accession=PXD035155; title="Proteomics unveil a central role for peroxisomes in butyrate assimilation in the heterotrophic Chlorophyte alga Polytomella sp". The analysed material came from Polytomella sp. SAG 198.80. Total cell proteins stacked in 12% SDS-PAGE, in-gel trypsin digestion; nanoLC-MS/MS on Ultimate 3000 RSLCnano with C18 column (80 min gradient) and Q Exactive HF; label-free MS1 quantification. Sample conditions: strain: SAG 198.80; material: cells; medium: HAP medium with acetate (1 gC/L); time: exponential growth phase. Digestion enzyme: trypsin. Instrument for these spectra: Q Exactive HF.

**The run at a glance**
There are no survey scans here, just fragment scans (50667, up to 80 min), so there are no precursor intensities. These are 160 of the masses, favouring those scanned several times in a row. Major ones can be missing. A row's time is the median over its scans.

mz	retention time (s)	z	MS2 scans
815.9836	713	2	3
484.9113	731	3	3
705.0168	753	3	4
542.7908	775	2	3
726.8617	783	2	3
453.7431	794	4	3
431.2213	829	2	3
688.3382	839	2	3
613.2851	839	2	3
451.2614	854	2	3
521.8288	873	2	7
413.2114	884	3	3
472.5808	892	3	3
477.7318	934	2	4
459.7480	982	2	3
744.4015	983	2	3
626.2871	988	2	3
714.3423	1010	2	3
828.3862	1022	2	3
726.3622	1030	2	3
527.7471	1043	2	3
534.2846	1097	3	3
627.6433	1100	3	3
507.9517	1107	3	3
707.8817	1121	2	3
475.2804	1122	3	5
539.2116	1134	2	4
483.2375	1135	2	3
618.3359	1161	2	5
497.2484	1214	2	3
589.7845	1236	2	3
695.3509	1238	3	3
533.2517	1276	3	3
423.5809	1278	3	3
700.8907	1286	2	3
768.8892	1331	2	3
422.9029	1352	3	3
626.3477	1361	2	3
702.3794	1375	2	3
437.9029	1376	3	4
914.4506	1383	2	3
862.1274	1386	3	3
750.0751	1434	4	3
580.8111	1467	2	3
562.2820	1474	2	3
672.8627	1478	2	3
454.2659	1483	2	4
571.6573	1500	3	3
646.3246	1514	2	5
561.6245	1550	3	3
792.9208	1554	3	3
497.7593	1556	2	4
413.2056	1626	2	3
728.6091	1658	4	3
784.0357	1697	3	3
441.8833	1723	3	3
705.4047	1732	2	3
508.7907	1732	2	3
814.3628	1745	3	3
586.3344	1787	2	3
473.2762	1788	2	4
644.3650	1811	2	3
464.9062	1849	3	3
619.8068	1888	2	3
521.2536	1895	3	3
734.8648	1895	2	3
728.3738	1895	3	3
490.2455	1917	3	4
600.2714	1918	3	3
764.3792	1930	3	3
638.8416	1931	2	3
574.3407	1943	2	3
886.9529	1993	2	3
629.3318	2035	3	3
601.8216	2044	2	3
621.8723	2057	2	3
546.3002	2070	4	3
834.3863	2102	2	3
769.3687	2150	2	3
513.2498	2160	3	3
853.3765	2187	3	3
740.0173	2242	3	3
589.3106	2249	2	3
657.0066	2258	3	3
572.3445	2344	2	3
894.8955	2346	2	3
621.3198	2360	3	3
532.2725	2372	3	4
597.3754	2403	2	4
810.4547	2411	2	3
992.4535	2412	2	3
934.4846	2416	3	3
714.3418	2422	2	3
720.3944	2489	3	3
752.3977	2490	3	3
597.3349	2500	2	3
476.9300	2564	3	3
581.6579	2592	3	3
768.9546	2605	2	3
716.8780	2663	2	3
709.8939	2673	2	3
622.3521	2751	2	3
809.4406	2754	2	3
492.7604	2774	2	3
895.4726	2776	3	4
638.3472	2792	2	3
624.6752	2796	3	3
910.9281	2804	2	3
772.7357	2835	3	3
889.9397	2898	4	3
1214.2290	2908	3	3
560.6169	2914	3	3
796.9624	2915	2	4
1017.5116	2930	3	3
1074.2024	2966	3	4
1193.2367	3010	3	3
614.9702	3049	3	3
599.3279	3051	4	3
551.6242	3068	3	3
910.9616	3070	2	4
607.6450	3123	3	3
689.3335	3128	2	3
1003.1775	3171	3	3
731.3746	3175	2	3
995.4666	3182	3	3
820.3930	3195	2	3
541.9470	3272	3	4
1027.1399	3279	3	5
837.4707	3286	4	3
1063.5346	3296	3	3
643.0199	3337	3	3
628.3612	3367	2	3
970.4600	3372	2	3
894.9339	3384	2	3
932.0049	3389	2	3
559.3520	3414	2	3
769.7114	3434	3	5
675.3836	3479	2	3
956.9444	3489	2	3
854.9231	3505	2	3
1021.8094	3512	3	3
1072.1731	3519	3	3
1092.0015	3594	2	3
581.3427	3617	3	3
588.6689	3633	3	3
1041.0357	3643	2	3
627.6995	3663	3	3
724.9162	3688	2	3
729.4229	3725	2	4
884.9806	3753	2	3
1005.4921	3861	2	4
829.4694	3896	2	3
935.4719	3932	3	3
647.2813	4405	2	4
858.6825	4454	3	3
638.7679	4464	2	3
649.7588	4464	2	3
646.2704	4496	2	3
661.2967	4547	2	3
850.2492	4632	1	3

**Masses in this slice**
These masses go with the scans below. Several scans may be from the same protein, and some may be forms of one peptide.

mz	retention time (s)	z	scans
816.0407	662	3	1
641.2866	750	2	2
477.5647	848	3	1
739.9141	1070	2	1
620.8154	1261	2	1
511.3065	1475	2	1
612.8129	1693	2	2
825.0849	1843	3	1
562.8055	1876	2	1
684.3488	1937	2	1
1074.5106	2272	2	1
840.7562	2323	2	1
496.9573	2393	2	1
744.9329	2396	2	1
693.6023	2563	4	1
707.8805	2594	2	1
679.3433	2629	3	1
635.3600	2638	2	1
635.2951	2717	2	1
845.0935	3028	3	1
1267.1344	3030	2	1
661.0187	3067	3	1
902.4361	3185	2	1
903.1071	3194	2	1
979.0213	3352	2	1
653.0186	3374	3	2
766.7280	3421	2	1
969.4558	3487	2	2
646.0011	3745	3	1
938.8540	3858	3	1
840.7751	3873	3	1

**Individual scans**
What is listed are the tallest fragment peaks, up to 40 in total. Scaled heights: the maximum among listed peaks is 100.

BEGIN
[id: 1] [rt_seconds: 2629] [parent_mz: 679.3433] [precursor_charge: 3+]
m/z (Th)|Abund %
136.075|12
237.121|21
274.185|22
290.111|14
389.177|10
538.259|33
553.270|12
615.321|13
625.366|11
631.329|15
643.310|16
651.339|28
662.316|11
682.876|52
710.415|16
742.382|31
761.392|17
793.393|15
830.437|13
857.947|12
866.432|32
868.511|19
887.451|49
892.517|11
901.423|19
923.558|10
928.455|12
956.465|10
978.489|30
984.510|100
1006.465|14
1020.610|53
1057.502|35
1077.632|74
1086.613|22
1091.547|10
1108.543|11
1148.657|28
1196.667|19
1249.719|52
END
What each peak is: 136.075 is Y immonium, 237.121 is a2, 538.259 is y4, 615.321 is a5, 643.310 is b5, 651.339 is y5, 742.382 is b6, 866.432 is y7, 928.455 is b7, 1057.502 is b8, 1091.547 is y9-NH3, 1108.543 is y9
Best hit: TYLQHVWELSQLYNNK
How sure: very likely, 90%

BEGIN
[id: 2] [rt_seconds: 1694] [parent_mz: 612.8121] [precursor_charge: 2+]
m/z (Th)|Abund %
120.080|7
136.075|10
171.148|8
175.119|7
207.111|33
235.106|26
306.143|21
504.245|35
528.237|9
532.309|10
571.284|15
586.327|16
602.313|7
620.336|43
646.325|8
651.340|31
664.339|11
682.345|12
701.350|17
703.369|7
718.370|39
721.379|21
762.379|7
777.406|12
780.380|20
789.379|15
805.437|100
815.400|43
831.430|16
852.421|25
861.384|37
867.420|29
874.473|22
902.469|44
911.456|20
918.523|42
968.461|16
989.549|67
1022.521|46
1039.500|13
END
What each peak is: 120.080 is F immonium, 504.245 is b5, 620.336 is y5, 703.369 is y6-H2O, 721.379 is y6, 852.421 is y7, 1022.521 is y9
Best hit: TTGLMTPFTQK
How sure: very likely, 90%

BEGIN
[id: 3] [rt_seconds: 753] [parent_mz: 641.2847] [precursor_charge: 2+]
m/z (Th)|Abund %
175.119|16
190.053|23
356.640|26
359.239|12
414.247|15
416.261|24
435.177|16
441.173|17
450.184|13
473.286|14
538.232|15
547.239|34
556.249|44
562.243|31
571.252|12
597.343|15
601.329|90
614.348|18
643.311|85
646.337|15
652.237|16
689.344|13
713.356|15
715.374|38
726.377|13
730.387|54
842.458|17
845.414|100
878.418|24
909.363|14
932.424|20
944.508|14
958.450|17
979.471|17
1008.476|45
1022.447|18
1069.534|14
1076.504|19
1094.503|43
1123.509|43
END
What each peak is: 175.119 is y1, 473.286 is y4, 713.356 is y6-NH3, 730.387 is y6, 845.414 is y7, 1008.476 is y8, 1123.509 is y9
Best hit: ASDYDQELANR
How sure: near certain, 99%

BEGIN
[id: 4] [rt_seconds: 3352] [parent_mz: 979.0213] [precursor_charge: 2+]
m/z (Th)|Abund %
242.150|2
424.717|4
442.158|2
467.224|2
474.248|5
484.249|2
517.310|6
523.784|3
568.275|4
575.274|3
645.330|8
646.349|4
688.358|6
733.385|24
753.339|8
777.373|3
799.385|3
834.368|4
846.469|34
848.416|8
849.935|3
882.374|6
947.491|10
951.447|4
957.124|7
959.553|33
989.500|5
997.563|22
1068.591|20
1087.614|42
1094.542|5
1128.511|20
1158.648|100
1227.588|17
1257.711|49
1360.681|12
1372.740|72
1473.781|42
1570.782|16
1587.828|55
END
What each peak is: 242.150 is b3, 467.224 is b5-NH3, 484.249 is b5, 517.310 is y5, 568.275 is b6-NH3, 646.349 is y6, 733.385 is y7, 799.385 is b8, 846.469 is y8, 849.935 is y16-NH3++, 959.553 is y9, 1087.614 is y10, 1094.542 is b11-NH3, 1158.648 is y11, 1257.711 is y12, 1372.740 is y13, 1473.781 is y14, 1570.782 is y15-NH3, 1587.828 is y15
Best hit: AGIQNTDVAQLLSETIAGR
How sure: near certain, 99%

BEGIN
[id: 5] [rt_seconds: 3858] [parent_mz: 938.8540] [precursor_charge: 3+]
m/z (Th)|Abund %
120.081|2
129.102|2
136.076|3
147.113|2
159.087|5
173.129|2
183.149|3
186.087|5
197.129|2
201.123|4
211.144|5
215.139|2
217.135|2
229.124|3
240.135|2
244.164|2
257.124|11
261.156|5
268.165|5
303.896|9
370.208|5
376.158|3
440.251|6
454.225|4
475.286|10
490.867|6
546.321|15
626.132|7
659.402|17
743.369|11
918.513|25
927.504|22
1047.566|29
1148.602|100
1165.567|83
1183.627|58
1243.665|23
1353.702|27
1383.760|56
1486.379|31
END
What each peak is: 129.102 is y1-H2O, 147.113 is y1, 173.129 is int. IS-CO, 186.087 is b2, 197.129 is int. IT-H2O, 201.123 is int. IS, 215.139 is int. IT, 257.124 is b3, 261.156 is y2, 370.208 is b4, 454.225 is b5-NH3, 475.286 is y4, 546.321 is y5, 659.402 is y6, 918.513 is y9, 1047.566 is y10, 1148.602 is y11, 1183.627 is b11
Best hit: NAAITLNKLEDLGISITESTAIATLNK
How sure: very likely, 90%

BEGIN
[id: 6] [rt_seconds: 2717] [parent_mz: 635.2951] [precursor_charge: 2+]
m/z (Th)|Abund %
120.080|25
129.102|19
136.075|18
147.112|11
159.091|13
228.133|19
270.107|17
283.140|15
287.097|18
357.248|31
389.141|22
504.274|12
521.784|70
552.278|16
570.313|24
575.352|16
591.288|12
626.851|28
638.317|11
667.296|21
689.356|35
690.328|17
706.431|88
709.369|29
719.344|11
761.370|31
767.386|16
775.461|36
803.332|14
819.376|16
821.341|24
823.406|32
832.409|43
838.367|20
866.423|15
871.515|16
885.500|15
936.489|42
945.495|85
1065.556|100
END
What each peak is: nothing assigned
Best hit: unidentified

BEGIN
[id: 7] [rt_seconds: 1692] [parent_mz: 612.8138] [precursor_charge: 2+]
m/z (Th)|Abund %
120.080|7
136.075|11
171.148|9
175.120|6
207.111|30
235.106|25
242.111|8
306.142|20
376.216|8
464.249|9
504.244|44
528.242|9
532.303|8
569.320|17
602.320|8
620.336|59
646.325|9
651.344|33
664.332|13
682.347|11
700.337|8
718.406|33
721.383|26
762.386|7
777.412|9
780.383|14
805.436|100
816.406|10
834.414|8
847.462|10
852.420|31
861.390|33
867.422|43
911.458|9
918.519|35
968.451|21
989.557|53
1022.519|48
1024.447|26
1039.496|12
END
The same precursor as scan 2 and at about the same time. Recurring here: that scan's b5, y5, y6, y7 and y9.
What each peak is: 120.080 is F immonium, 242.111 is b3-H2O, 376.216 is y3, 504.244 is b5, 602.320 is y5-H2O, 620.336 is y5, 721.383 is y6, 834.414 is y7-H2O, 852.420 is y7, 1022.519 is y9
Best hit: TTGLMTPFTQK
How sure: near certain, 99%

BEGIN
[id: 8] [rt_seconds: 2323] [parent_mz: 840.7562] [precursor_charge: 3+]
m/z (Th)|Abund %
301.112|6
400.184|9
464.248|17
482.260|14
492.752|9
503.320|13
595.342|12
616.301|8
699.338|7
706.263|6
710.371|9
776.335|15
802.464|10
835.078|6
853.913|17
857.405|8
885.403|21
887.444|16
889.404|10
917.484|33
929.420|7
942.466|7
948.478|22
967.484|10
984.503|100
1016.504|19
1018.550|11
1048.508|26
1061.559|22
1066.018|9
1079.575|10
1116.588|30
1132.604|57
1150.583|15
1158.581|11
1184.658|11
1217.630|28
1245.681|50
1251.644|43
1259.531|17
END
What each peak is: 503.320 is y4, 802.464 is y7, 917.484 is y8, 942.466 is y16++, 1116.588 is y10, 1217.630 is y11
Best hit: VLPDPNLYM(+15.99)NETAQDAIDKLSR as its M+1 isotope
How sure: toss-up, 55%

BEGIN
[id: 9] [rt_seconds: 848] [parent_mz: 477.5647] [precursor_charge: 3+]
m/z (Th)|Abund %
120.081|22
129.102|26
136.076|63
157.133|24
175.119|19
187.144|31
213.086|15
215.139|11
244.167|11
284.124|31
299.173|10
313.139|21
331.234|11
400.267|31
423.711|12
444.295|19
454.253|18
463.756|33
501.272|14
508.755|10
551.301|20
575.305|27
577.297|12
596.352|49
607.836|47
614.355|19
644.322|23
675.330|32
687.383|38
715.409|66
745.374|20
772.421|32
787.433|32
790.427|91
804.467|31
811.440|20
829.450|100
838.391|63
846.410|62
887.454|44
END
What each peak is: 120.081 is F immonium, 129.102 is y1-H2O, 136.076 is Y immonium, 331.234 is y3, 575.305 is y5, 772.421 is y7-H2O, 790.427 is y7
Best hit: YDTNFSKEDLAK
How sure: toss-up, 60%

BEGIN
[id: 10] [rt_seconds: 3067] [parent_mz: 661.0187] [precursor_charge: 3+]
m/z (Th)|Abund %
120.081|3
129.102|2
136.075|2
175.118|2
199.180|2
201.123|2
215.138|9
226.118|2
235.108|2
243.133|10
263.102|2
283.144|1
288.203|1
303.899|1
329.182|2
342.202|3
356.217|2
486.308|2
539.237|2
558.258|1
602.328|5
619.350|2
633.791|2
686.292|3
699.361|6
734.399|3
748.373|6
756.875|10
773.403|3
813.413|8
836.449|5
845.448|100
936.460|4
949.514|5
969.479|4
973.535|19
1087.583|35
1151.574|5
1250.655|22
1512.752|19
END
What each peak is: 120.081 is F immonium, 136.075 is Y immonium, 175.118 is y1, 215.138 is a2, 235.108 is int. DF-CO, 243.133 is b2, 263.102 is int. DF, 288.203 is y2, 342.202 is int. LID, 356.217 is b3, 602.328 is y4-NH3, 619.350 is y4, 699.361 is y10++, 748.373 is y11-NH3++, 756.875 is y11++, 813.413 is y12++, 845.448 is y6, 973.535 is y7, 1087.583 is y8, 1250.655 is y9, 1512.752 is y11
Best hit: LELIDFYNKPEW(+31.99)LIR
How sure: very likely, 90%

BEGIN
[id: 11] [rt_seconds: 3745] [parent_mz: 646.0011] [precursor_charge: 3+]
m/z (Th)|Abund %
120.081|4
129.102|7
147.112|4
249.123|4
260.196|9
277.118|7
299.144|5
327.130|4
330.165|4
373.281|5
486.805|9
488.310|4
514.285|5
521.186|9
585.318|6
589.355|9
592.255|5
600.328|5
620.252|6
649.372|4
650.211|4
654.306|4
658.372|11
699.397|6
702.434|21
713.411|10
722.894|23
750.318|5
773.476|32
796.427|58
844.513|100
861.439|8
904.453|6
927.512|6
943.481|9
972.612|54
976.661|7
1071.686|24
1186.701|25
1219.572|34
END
What each peak is: 120.081 is F immonium, 129.102 is y1-H2O, 147.112 is y1, 249.123 is int. EF-CO, 260.196 is y2, 277.118 is int. EF, 327.130 is b4-H2O, 330.165 is int. LTD, 373.281 is y3, 486.805 is y9++, 488.310 is y4, 521.186 is int. FEED, 589.355 is y5, 649.372 is y12-H2O++, 658.372 is y12++, 702.434 is y6, 722.894 is y13++, 773.476 is y7, 796.427 is y14++, 844.513 is y8, 904.453 is y16++, 972.612 is y9, 1071.686 is y10, 1186.701 is y11
Best hit: AGSEFEEDVKAALTDILK
How sure: near certain, 99%

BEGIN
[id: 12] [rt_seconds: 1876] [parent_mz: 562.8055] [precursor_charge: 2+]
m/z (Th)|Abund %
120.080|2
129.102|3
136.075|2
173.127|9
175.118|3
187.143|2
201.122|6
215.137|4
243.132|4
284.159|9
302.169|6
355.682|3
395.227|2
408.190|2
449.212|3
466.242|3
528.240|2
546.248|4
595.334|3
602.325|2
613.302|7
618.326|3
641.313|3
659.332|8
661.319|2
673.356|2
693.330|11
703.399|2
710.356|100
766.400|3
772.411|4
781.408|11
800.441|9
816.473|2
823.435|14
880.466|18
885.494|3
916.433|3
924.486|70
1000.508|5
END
What each peak is: 120.080 is F immonium, 136.075 is Y immonium, 173.127 is a2, 175.118 is y1, 187.143 is int. TI-CO, 201.122 is b2, 215.137 is int. TI, 284.159 is b3-H2O, 302.169 is b3, 355.682 is y5++, 408.190 is int. PFY, 449.212 is y3-NH3, 466.242 is y3, 613.302 is y4, 693.330 is y5-NH3, 710.356 is y5, 823.435 is y6, 924.486 is y7
Best hit: TVTIPFYQR
How sure: near certain, 99%

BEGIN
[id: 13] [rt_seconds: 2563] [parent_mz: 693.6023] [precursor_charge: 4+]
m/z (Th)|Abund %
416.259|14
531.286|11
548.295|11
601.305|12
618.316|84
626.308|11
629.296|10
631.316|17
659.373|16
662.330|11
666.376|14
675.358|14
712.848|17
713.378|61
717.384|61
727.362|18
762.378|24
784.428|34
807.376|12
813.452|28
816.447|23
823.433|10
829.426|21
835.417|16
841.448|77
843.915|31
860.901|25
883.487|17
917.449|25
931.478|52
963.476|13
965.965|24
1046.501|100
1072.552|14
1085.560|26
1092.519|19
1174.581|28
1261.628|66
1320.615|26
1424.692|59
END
What each peak is: 416.259 is y3, 531.286 is y4, 618.316 is y5, 631.316 is y11++, 712.848 is y12++, 717.384 is y6, 762.378 is y13++, 813.452 is a8, 816.447 is y7, 823.433 is b8-H2O, 841.448 is b8, 843.915 is y14++, 917.449 is y15++, 931.478 is y8, 965.965 is y16++, 1046.501 is y9, 1085.560 is b10, 1174.581 is y10, 1261.628 is y11, 1424.692 is y12
Best hit: LVHSSLGFPFYVYSKDDVVSDQIR
How sure: near certain, 99%

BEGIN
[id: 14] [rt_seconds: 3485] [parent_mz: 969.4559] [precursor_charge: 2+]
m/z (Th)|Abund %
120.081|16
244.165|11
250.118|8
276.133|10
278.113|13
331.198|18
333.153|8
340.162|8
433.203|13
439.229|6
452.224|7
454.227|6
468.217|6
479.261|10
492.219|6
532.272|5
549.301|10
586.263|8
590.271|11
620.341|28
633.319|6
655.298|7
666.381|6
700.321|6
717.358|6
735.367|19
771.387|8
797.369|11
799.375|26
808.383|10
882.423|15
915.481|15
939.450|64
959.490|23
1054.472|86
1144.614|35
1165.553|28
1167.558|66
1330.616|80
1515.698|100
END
What each peak is: 120.081 is F immonium, 244.165 is y2, 276.133 is b3, 331.198 is y3, 333.153 is int. FGGA, 433.203 is int. LDGF, 532.272 is y5-NH3, 549.301 is y5, 590.271 is b7-H2O, 620.341 is y6, 717.358 is y7-H2O, 735.367 is y7, 882.423 is y8, 939.450 is y9, 1054.472 is y10, 1167.558 is y11, 1330.616 is y12, 1515.698 is y15
Best hit: GAFFGGAYLDGFDAAFSPK
How sure: near certain, 99%

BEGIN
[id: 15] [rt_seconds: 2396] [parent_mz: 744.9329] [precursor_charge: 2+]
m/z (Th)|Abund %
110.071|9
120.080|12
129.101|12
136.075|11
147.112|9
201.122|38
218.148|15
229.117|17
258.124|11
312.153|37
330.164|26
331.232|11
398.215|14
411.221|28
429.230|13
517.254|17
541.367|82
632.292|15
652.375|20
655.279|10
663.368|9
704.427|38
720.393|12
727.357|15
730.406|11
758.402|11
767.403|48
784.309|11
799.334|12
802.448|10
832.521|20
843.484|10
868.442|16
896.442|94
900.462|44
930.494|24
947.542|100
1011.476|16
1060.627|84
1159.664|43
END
What each peak is: 129.101 is y1-H2O, 136.075 is Y immonium, 147.112 is y1, 201.122 is a2, 218.148 is y2, 229.117 is b2, 312.153 is b3-H2O, 330.164 is b3, 331.232 is y3, 411.221 is b4-H2O, 429.230 is b4, 541.367 is y5, 663.368 is b12-NH3++, 704.427 is y6, 832.521 is y7, 930.494 is b8-H2O, 947.542 is y8, 1060.627 is y9
Best hit: DITVLDKYPLLAK
How sure: near certain, 99%

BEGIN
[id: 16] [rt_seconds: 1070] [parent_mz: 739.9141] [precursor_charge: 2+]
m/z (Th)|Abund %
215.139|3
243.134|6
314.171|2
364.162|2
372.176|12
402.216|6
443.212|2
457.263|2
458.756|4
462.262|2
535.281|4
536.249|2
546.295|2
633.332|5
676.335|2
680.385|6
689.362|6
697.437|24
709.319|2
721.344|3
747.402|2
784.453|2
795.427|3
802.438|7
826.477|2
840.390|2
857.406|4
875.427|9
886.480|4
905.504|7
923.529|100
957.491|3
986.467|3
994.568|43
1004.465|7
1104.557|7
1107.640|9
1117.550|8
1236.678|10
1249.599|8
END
What each peak is: 215.139 is a2, 243.134 is b2, 314.171 is int. EIA, 372.176 is b3, 443.212 is int. EEIA, 697.437 is y6, 826.477 is y7, 923.529 is y8, 994.568 is y9, 1107.640 is y10
Best hit: LEEIAPEPSLRPK
How sure: near certain, 99%

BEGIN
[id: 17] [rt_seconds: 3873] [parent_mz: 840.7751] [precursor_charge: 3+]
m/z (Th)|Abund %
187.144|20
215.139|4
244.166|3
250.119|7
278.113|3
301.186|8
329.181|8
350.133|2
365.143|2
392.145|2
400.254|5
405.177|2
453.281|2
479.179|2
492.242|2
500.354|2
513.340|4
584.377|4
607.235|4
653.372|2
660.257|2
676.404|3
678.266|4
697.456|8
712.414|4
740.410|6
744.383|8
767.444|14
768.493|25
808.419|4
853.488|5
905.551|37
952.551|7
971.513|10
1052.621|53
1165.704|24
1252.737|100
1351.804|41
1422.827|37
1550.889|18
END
What each peak is: 187.144 is a2, 215.139 is b2, 244.166 is y2, 250.119 is int. NY-CO, 278.113 is int. NY, 301.186 is y3, 329.181 is b3, 350.133 is int. SDF, 365.143 is int. NYS, 392.145 is int. DFE, 400.254 is y4, 405.177 is int. FEQ, 453.281 is y9++, 492.242 is b4, 513.340 is y5, 584.377 is y6, 676.404 is y13++, 697.456 is y7, 767.444 is y15-NH3++, 768.493 is y8, 905.551 is y9, 971.513 is y18++, 1052.621 is y10, 1165.704 is y11, 1252.737 is y12, 1351.804 is y13, 1422.827 is y14, 1550.889 is y15
Best hit: TINYSDFEQAVSLFHALAIVGPK
How sure: near certain, 99%

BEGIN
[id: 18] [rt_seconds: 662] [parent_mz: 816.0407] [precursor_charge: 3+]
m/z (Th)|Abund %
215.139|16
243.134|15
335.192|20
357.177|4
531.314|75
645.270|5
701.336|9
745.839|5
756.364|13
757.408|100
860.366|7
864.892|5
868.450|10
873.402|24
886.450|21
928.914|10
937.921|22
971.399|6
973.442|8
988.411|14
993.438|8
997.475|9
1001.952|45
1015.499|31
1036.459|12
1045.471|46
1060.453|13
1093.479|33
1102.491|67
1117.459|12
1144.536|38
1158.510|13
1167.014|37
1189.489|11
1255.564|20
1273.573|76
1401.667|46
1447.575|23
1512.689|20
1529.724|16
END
What each peak is: 215.139 is a2, 243.134 is b2, 335.192 is y3, 357.177 is b3, 531.314 is y5, 701.336 is y12++, 756.364 is y13-H2O++, 757.408 is y7, 864.892 is y15-NH3++, 868.450 is y8-H2O, 873.402 is y15++, 886.450 is y8, 928.914 is y16-H2O++, 937.921 is y16++, 973.442 is y17++, 993.438 is y18-NH3++, 997.475 is y9-H2O, 1001.952 is y18++, 1015.499 is y9, 1036.459 is y19-H2O++, 1045.471 is y19++, 1093.479 is y20-H2O++, 1102.491 is y20++, 1144.536 is y10, 1158.510 is y21-NH3++, 1167.014 is y21++, 1255.564 is y11-H2O, 1273.573 is y11, 1401.667 is y12, 1512.689 is y13-NH3, 1529.724 is y13
Best hit: IENSGAESEQKEEEEPEPVSTK
How sure: near certain, 99%

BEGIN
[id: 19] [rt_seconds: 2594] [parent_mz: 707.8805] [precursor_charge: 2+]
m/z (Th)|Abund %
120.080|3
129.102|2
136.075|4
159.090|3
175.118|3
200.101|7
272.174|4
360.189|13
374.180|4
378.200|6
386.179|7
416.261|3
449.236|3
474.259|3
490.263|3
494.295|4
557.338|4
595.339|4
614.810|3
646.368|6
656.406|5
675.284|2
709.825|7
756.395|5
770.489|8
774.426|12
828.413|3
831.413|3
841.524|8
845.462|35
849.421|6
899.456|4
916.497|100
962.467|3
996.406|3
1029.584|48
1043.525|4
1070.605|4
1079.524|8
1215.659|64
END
What each peak is: 159.090 is W immonium, 175.118 is y1, 200.101 is b2, 386.179 is b3, 416.261 is y4, 646.368 is y6, 774.426 is y7, 845.462 is y8, 916.497 is y9, 1029.584 is y10, 1215.659 is y11
Best hit: AQWIAAQMVALGR
How sure: near certain, 99%

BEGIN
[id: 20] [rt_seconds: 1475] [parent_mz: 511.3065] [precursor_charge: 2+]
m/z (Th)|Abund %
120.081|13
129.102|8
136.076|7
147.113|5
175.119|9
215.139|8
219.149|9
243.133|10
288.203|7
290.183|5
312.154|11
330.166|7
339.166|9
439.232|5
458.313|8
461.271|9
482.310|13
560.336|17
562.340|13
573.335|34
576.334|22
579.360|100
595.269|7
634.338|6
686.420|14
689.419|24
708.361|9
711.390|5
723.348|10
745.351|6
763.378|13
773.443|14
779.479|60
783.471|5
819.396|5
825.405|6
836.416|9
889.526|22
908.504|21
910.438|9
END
What each peak is: 175.119 is y1, 215.139 is a2, 243.133 is b2, 288.203 is y2, 290.183 is y5++, 312.154 is b3-H2O, 330.166 is b3, 482.310 is y4, 562.340 is y5-NH3, 579.360 is y5, 779.479 is y7
Best hit: IESLPPPLR
How sure: near certain, 99%

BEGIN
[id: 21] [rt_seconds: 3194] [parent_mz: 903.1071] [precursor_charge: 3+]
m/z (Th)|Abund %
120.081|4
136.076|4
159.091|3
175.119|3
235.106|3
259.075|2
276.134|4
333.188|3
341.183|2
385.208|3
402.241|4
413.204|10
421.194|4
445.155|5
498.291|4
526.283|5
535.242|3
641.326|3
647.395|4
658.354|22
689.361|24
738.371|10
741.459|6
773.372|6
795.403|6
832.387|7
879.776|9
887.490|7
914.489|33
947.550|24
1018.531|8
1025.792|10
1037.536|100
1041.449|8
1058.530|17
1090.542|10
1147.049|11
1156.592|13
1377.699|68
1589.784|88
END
What each peak is: 120.081 is F immonium, 136.076 is Y immonium, 159.091 is W immonium, 175.119 is y1, 259.075 is b2-H2O, 341.183 is int. DPK, 402.241 is y3, 413.204 is int. PSDL, 445.155 is b3-H2O, 526.283 is int. PSDLL, 689.361 is y11++, 738.371 is y12-NH3++, 795.403 is y13++, 1037.536 is y8, 1377.699 is y11, 1589.784 is y13
Best hit: EM(+15.99)WQPSDLLPDPKDPYFLDQVR as its M+2 isotope
How sure: toss-up, 55%

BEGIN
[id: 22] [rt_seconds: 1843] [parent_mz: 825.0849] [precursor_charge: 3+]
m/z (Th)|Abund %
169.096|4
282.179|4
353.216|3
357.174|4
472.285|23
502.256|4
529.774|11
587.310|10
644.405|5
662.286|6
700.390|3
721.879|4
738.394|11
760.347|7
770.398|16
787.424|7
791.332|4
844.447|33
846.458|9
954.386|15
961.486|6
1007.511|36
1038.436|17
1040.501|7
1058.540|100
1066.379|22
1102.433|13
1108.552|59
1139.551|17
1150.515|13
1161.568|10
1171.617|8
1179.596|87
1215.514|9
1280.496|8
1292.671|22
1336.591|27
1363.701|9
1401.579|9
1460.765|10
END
What each peak is: 529.774 is y9++, 644.405 is y5, 846.458 is y7, 961.486 is y8, 1058.540 is y9, 1139.551 is b11, 1171.617 is y10
Best hit: VPVIQETEGGEYLPDSDKIVER
How sure: very likely, 90%

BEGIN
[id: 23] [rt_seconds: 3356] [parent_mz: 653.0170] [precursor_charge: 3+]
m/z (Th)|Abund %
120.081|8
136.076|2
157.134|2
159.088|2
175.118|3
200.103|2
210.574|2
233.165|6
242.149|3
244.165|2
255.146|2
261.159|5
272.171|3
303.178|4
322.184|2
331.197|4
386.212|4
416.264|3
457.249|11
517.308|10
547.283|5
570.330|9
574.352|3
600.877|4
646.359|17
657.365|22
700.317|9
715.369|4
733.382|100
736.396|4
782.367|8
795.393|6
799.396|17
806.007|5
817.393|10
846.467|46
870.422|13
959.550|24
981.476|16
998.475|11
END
The same neutral mass as scan 4, at another charge and at about the same time. Recurring here: scan 4's b3, b8, y5, y6, y7, y8 and y9.
What each peak is: 175.118 is y1, 200.103 is int. AQ, 242.149 is b3, 303.178 is y3, 416.264 is y4, 517.308 is y5, 646.359 is y6, 700.317 is b7, 715.369 is y7-H2O, 733.382 is y7, 782.367 is b8-NH3, 799.396 is b8, 846.467 is y8, 870.422 is b9, 959.550 is y9, 981.476 is b10-NH3, 998.475 is b10
Best hit: AGIQNTDVAQLLSETIAGR
How sure: near certain, 99%

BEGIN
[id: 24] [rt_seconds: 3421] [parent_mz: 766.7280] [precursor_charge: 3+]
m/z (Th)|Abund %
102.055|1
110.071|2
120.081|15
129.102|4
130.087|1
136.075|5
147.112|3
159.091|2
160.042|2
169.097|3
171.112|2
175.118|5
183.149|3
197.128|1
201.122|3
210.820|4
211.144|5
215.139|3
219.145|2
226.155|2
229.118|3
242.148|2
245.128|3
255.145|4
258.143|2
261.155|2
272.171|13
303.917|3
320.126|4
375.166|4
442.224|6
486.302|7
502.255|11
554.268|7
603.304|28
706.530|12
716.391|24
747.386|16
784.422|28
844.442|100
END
What each peak is: 102.055 is E immonium, 120.081 is F immonium, 129.102 is a2, 175.118 is y1, 197.128 is int. IT-H2O, 201.122 is int. VT, 215.139 is int. IT, 229.118 is int. EV, 242.148 is int. QI, 255.145 is y2-NH3, 258.143 is int. GVT, 272.171 is y2, 502.255 is y4, 603.304 is y5, 716.391 is y6, 844.442 is b9
Best hit: VGVTEVTSASEFFVQITTEPR as its M+1 isotope
How sure: very likely, 90%

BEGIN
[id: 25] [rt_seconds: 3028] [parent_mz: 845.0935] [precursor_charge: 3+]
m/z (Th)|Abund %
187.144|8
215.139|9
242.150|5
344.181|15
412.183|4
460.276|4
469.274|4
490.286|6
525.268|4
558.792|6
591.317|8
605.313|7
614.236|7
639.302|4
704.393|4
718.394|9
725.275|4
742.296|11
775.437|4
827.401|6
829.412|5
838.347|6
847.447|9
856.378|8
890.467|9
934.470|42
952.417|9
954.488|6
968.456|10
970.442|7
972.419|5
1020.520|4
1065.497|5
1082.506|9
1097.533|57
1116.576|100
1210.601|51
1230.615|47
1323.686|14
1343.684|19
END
What each peak is: 242.150 is b3, 344.181 is int. TLE, 469.274 is b5, 490.286 is y4, 605.313 is y5, 614.236 is int. PSEAND, 718.394 is y6, 847.447 is y7, 934.470 is y8, 1082.506 is b11, 1097.533 is y9, 1323.686 is y11
Best hit: AAVLNPSEANDQILYSELDTLEK
How sure: near certain, 99%

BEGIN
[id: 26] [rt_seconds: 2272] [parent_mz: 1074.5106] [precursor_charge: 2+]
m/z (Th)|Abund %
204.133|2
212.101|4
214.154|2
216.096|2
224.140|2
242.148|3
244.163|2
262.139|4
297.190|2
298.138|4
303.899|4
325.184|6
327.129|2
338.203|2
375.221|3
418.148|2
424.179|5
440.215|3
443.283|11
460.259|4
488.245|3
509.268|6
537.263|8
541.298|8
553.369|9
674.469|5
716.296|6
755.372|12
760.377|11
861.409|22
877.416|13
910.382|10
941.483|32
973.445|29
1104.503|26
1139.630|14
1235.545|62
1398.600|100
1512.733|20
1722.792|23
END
What each peak is: 212.101 is int. PN, 262.139 is y2, 325.184 is int. PNL, 327.129 is int. DPN, 375.221 is y3, 424.179 is int. PDPN, 488.245 is int. PNLY, 537.263 is int. PDPNL, 760.377 is y7, 861.409 is y8, 973.445 is y9-NH3, 1104.503 is y10, 1235.545 is y11, 1398.600 is y12, 1722.792 is y15
Best hit: VLPDPNLYMNETAQDAIDK as its M+1 isotope
How sure: very likely, 90%

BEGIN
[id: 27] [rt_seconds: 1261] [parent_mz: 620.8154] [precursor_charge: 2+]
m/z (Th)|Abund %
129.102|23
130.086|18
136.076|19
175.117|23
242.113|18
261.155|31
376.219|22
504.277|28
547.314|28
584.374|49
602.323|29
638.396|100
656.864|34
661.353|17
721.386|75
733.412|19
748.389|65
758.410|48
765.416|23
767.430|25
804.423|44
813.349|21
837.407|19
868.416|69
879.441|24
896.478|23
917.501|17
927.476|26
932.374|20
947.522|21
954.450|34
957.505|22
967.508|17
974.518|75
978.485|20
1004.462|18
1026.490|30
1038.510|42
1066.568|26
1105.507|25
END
Relative to scan 7, the neutral mass is about 16.00 Da heavier. Recurring here: scan 7's y3 and y6. Moved by the same mass: that scan's y7 to 868.416, y9 to 1038.510.
What each peak is: 129.102 is y1-H2O, 130.086 is y1-NH3, 242.113 is b3-H2O, 376.219 is y3, 602.323 is y5-H2O, 721.386 is y6, 804.423 is y7-CH4SO, 868.416 is y7, 1038.510 is y9
Best hit: TTGLM(+15.99)TPFTQK
How sure: very likely, 90%

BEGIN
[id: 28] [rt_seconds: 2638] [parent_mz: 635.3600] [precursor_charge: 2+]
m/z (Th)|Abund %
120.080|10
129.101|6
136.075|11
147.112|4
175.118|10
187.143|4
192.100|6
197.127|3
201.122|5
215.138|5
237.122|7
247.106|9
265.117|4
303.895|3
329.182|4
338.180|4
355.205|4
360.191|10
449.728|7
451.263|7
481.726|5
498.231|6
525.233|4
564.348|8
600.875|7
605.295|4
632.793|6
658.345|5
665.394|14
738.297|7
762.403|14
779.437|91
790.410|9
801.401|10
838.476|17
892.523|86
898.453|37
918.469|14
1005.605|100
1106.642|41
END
What each peak is: 136.075 is Y immonium, 175.118 is y1, 187.143 is int. TL-CO, 197.127 is int. TL-H2O, 215.138 is int. TL, 237.122 is a2, 247.106 is b2-H2O, 265.117 is b2, 329.182 is int. LNT, 338.180 is y2, 360.191 is b3-H2O, 451.263 is y3, 564.348 is y4, 665.394 is y5, 762.403 is y6-NH3, 779.437 is y6, 892.523 is y7, 1005.605 is y8, 1106.642 is y9
Best hit: YTLLNTIIYR
How sure: near certain, 99%

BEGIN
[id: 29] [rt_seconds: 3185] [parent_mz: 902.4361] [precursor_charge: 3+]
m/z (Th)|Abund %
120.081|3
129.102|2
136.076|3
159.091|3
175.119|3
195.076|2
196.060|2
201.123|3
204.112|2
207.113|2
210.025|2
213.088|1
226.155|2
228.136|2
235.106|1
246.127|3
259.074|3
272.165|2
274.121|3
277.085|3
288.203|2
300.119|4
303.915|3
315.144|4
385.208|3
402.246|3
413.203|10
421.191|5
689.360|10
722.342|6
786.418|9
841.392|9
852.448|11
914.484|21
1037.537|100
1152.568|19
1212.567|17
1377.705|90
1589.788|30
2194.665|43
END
What each peak is: 120.081 is F immonium, 136.076 is Y immonium, 159.091 is W immonium, 175.119 is y1, 213.088 is b2-CH4SO, 226.155 is int. PK, 228.136 is int. QV, 259.074 is b2-H2O, 277.085 is b2, 300.119 is int. PSD, 315.144 is int. WQ, 402.246 is y3, 413.203 is int. PSDL, 689.360 is y11++, 1037.537 is y8, 1152.568 is y9, 1377.705 is y11, 1589.788 is y13
Best hit: EM(+15.99)WQPSDLLPDPKDPYFLDQVR
How sure: very likely, 90%

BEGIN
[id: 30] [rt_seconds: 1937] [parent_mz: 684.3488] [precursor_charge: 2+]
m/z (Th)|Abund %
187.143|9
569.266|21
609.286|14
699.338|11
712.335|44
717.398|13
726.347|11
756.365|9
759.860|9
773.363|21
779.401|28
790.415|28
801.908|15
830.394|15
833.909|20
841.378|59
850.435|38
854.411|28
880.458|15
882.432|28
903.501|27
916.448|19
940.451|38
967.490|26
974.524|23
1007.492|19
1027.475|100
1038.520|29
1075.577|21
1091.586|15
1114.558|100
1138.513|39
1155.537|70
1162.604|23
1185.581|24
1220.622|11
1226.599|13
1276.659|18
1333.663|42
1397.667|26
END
What each peak is: 569.266 is y10-H2O++, 712.335 is y6, 841.378 is y7, 940.451 is y8, 1027.475 is y9, 1138.513 is y10-NH3, 1155.537 is y10
Best hit: LVQSVEGFEGFR
How sure: very likely, 90%

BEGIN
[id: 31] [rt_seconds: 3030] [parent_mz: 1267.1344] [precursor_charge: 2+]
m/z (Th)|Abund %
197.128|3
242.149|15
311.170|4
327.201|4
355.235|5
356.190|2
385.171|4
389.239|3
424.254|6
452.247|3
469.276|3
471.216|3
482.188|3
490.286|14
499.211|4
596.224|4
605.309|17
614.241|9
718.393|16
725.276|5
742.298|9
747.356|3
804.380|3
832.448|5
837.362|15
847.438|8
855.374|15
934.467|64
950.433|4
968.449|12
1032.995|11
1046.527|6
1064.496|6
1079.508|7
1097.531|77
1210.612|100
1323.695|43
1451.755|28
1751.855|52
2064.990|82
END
The same neutral mass as scan 25, at another charge and at about the same time. Shared peaks include that scan's b5, y4, y5, y6, y7, y8, y9 and y11.
What each peak is: 242.149 is b3, 327.201 is int. VLN, 355.235 is b4, 385.171 is int. PSEA, 389.239 is y3, 424.254 is int. VLNP, 452.247 is b5-NH3, 469.276 is b5, 471.216 is int. NDQI, 490.286 is y4, 499.211 is int. PSEAN, 605.309 is y5, 614.241 is int. PSEAND, 718.393 is y6, 847.438 is y7, 934.467 is y8, 1032.995 is y18++, 1064.496 is b11-H2O, 1079.508 is y9-H2O, 1097.531 is y9, 1210.612 is y10, 1323.695 is y11, 1451.755 is y12, 1751.855 is y15, 2064.990 is y18
Best hit: AAVLNPSEANDQILYSELDTLEK
How sure: near certain, 99%

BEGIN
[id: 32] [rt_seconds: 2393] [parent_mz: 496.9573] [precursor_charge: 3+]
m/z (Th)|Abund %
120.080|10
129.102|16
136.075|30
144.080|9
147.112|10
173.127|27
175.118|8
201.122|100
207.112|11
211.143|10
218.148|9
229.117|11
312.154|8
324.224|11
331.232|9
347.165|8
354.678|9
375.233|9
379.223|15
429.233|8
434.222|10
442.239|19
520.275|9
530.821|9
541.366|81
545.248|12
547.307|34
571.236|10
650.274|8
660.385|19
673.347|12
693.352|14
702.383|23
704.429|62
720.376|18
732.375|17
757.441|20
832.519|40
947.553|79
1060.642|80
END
Same neutral mass as scan 15, at another charge and at about the same time. The peaks in common include scan 15's y1, y2, y3, y5, y6, y7, y8 and y9.
What each peak is: 129.102 is y1-H2O, 136.075 is Y immonium, 147.112 is y1, 201.122 is a2, 211.143 is int. PL, 218.148 is y2, 229.117 is b2, 312.154 is b3-H2O, 324.224 is int. PLL, 331.232 is y3, 429.233 is b4, 520.275 is int. LDKY, 530.821 is y9++, 541.366 is y5, 704.429 is y6, 832.519 is y7, 947.553 is y8, 1060.642 is y9
Best hit: DITVLDKYPLLAK
How sure: near certain, 99%

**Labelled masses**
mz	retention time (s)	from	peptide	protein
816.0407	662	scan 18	IENSGAESEQKEEEEPEPVSTK	Cytochrome b5 heme-binding domain-containing protein (A0A7S0VAG2)
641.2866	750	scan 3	ASDYDQELANR	Uncharacterized protein (A0A7S0VSX0)
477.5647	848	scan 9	YDTNFSKEDLAK (uncertain)	Methyltransferase FkbM domain-containing protein (A0A7S0VJY9), if the peptide is right
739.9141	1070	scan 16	LEEIAPEPSLRPK	GST C-terminal domain-containing protein (A0A7S0UPD7)
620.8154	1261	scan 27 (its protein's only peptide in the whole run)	TTGLM(+15.99)TPFTQK	Uncharacterized protein (A0A7S0UYQ6) (rests on one peptide)
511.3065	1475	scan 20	IESLPPPLR	Methyltransferase FkbM domain-containing protein (A0A7S0VJY9)
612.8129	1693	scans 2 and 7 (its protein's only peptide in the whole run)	TTGLMTPFTQK	Uncharacterized protein (A0A7S0UYQ6) (rests on one peptide)
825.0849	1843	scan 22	VPVIQETEGGEYLPDSDKIVER	GST C-terminal domain-containing protein (A0A7S0UPD7)
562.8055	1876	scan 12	TVTIPFYQR	Cytochrome b5 heme-binding domain-containing protein (A0A7S0VAG2)
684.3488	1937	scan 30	LVQSVEGFEGFR	Uncharacterized protein (A0A7S0VSX0)
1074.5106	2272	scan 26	VLPDPNLYMNETAQDAIDK as its M+1 isotope	Uncharacterized protein (A0A7S0VSX0)
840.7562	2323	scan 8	VLPDPNLYM(+15.99)NETAQDAIDKLSR as its M+1 isotope (uncertain)	Uncharacterized protein (A0A7S0VSX0), if the peptide is right
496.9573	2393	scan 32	DITVLDKYPLLAK	GST C-terminal domain-containing protein (A0A7S0UPD7)
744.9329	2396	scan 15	DITVLDKYPLLAK	GST C-terminal domain-containing protein (A0A7S0UPD7)
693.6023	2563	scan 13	LVHSSLGFPFYVYSKDDVVSDQIR	Methyltransferase FkbM domain-containing protein (A0A7S0VJY9)
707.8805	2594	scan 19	AQWIAAQMVALGR	Tudor domain-containing protein (A0A7S0UTR3)
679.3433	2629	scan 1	TYLQHVWELSQLYNNK	Uncharacterized protein (A0A7S0VSX0)
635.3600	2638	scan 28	YTLLNTIIYR	Uncharacterized protein (A0A7S0YIE0)
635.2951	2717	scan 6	unassigned	-
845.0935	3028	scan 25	AAVLNPSEANDQILYSELDTLEK	GST C-terminal domain-containing protein (A0A7S0UPD7)
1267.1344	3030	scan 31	AAVLNPSEANDQILYSELDTLEK	GST C-terminal domain-containing protein (A0A7S0UPD7)
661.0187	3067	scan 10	LELIDFYNKPEW(+31.99)LIR	GST C-terminal domain-containing protein (A0A7S0UPD7)
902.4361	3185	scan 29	EM(+15.99)WQPSDLLPDPKDPYFLDQVR	Acyl-[acyl-carrier-protein] desaturase (A0A7S0UXQ4)
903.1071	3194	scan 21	EM(+15.99)WQPSDLLPDPKDPYFLDQVR as its M+2 isotope (uncertain)	Acyl-[acyl-carrier-protein] desaturase (A0A7S0UXQ4), if the peptide is right
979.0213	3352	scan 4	AGIQNTDVAQLLSETIAGR	Uncharacterized protein (A0A7S0VSX0)
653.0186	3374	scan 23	AGIQNTDVAQLLSETIAGR	Uncharacterized protein (A0A7S0VSX0)
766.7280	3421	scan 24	VGVTEVTSASEFFVQITTEPR as its M+1 isotope	Tudor domain-containing protein (A0A7S0UTR3)
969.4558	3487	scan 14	GAFFGGAYLDGFDAAFSPK	GST C-terminal domain-containing protein (A0A7S0UPD7)
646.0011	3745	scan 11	AGSEFEEDVKAALTDILK	Tudor domain-containing protein (A0A7S0UTR3)
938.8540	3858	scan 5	NAAITLNKLEDLGISITESTAIATLNK	Methyltransferase FkbM domain-containing protein (A0A7S0VJY9)
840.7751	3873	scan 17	TINYSDFEQAVSLFHALAIVGPK	Uncharacterized protein (A0A7S0VSX0)

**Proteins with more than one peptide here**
- Scans 1, 3, 4, 17, 23, 26 and 30: 6 peptides of Uncharacterized protein (PPAR00522_LOCUS21450, A0A7S0VSX0, Polytomella parva). These scans cover residues 81-96, 117-127, 139-161, 223-241, 346-364 and 376-387 of its 418 residues. Scan 8 may belong here too.
- Scans 5, 13 and 20: 3 peptides of Methyltransferase FkbM domain-containing protein (PPAR00522_LOCUS21327, A0A7S0VJY9, Polytomella parva). These scans cover residues 139-162, 290-298 and 307-333 of its 517 residues. Scan 9 may belong here too.
- Scans 10, 14, 15, 16, 22, 25, 31 and 32: 6 peptides of GST C-terminal domain-containing protein (PPAR00522_LOCUS1047, A0A7S0UPD7, Polytomella parva). These scans cover residues 77-91, 97-131, 146-168, 177-195 and 208-220 of its 257 residues.
- Scans 11, 19 and 24: 3 peptides of Tudor domain-containing protein (PPAR00522_LOCUS8100, A0A7S0UTR3, Polytomella parva). These scans cover residues 67-100 and 183-200 of its 261 residues.
- Scans 12 and 18: 2 peptides of Cytochrome b5 heme-binding domain-containing protein (PPAR00522_LOCUS17391, A0A7S0VAG2, Polytomella parva). These scans cover residues 79-109 of its 133 residues.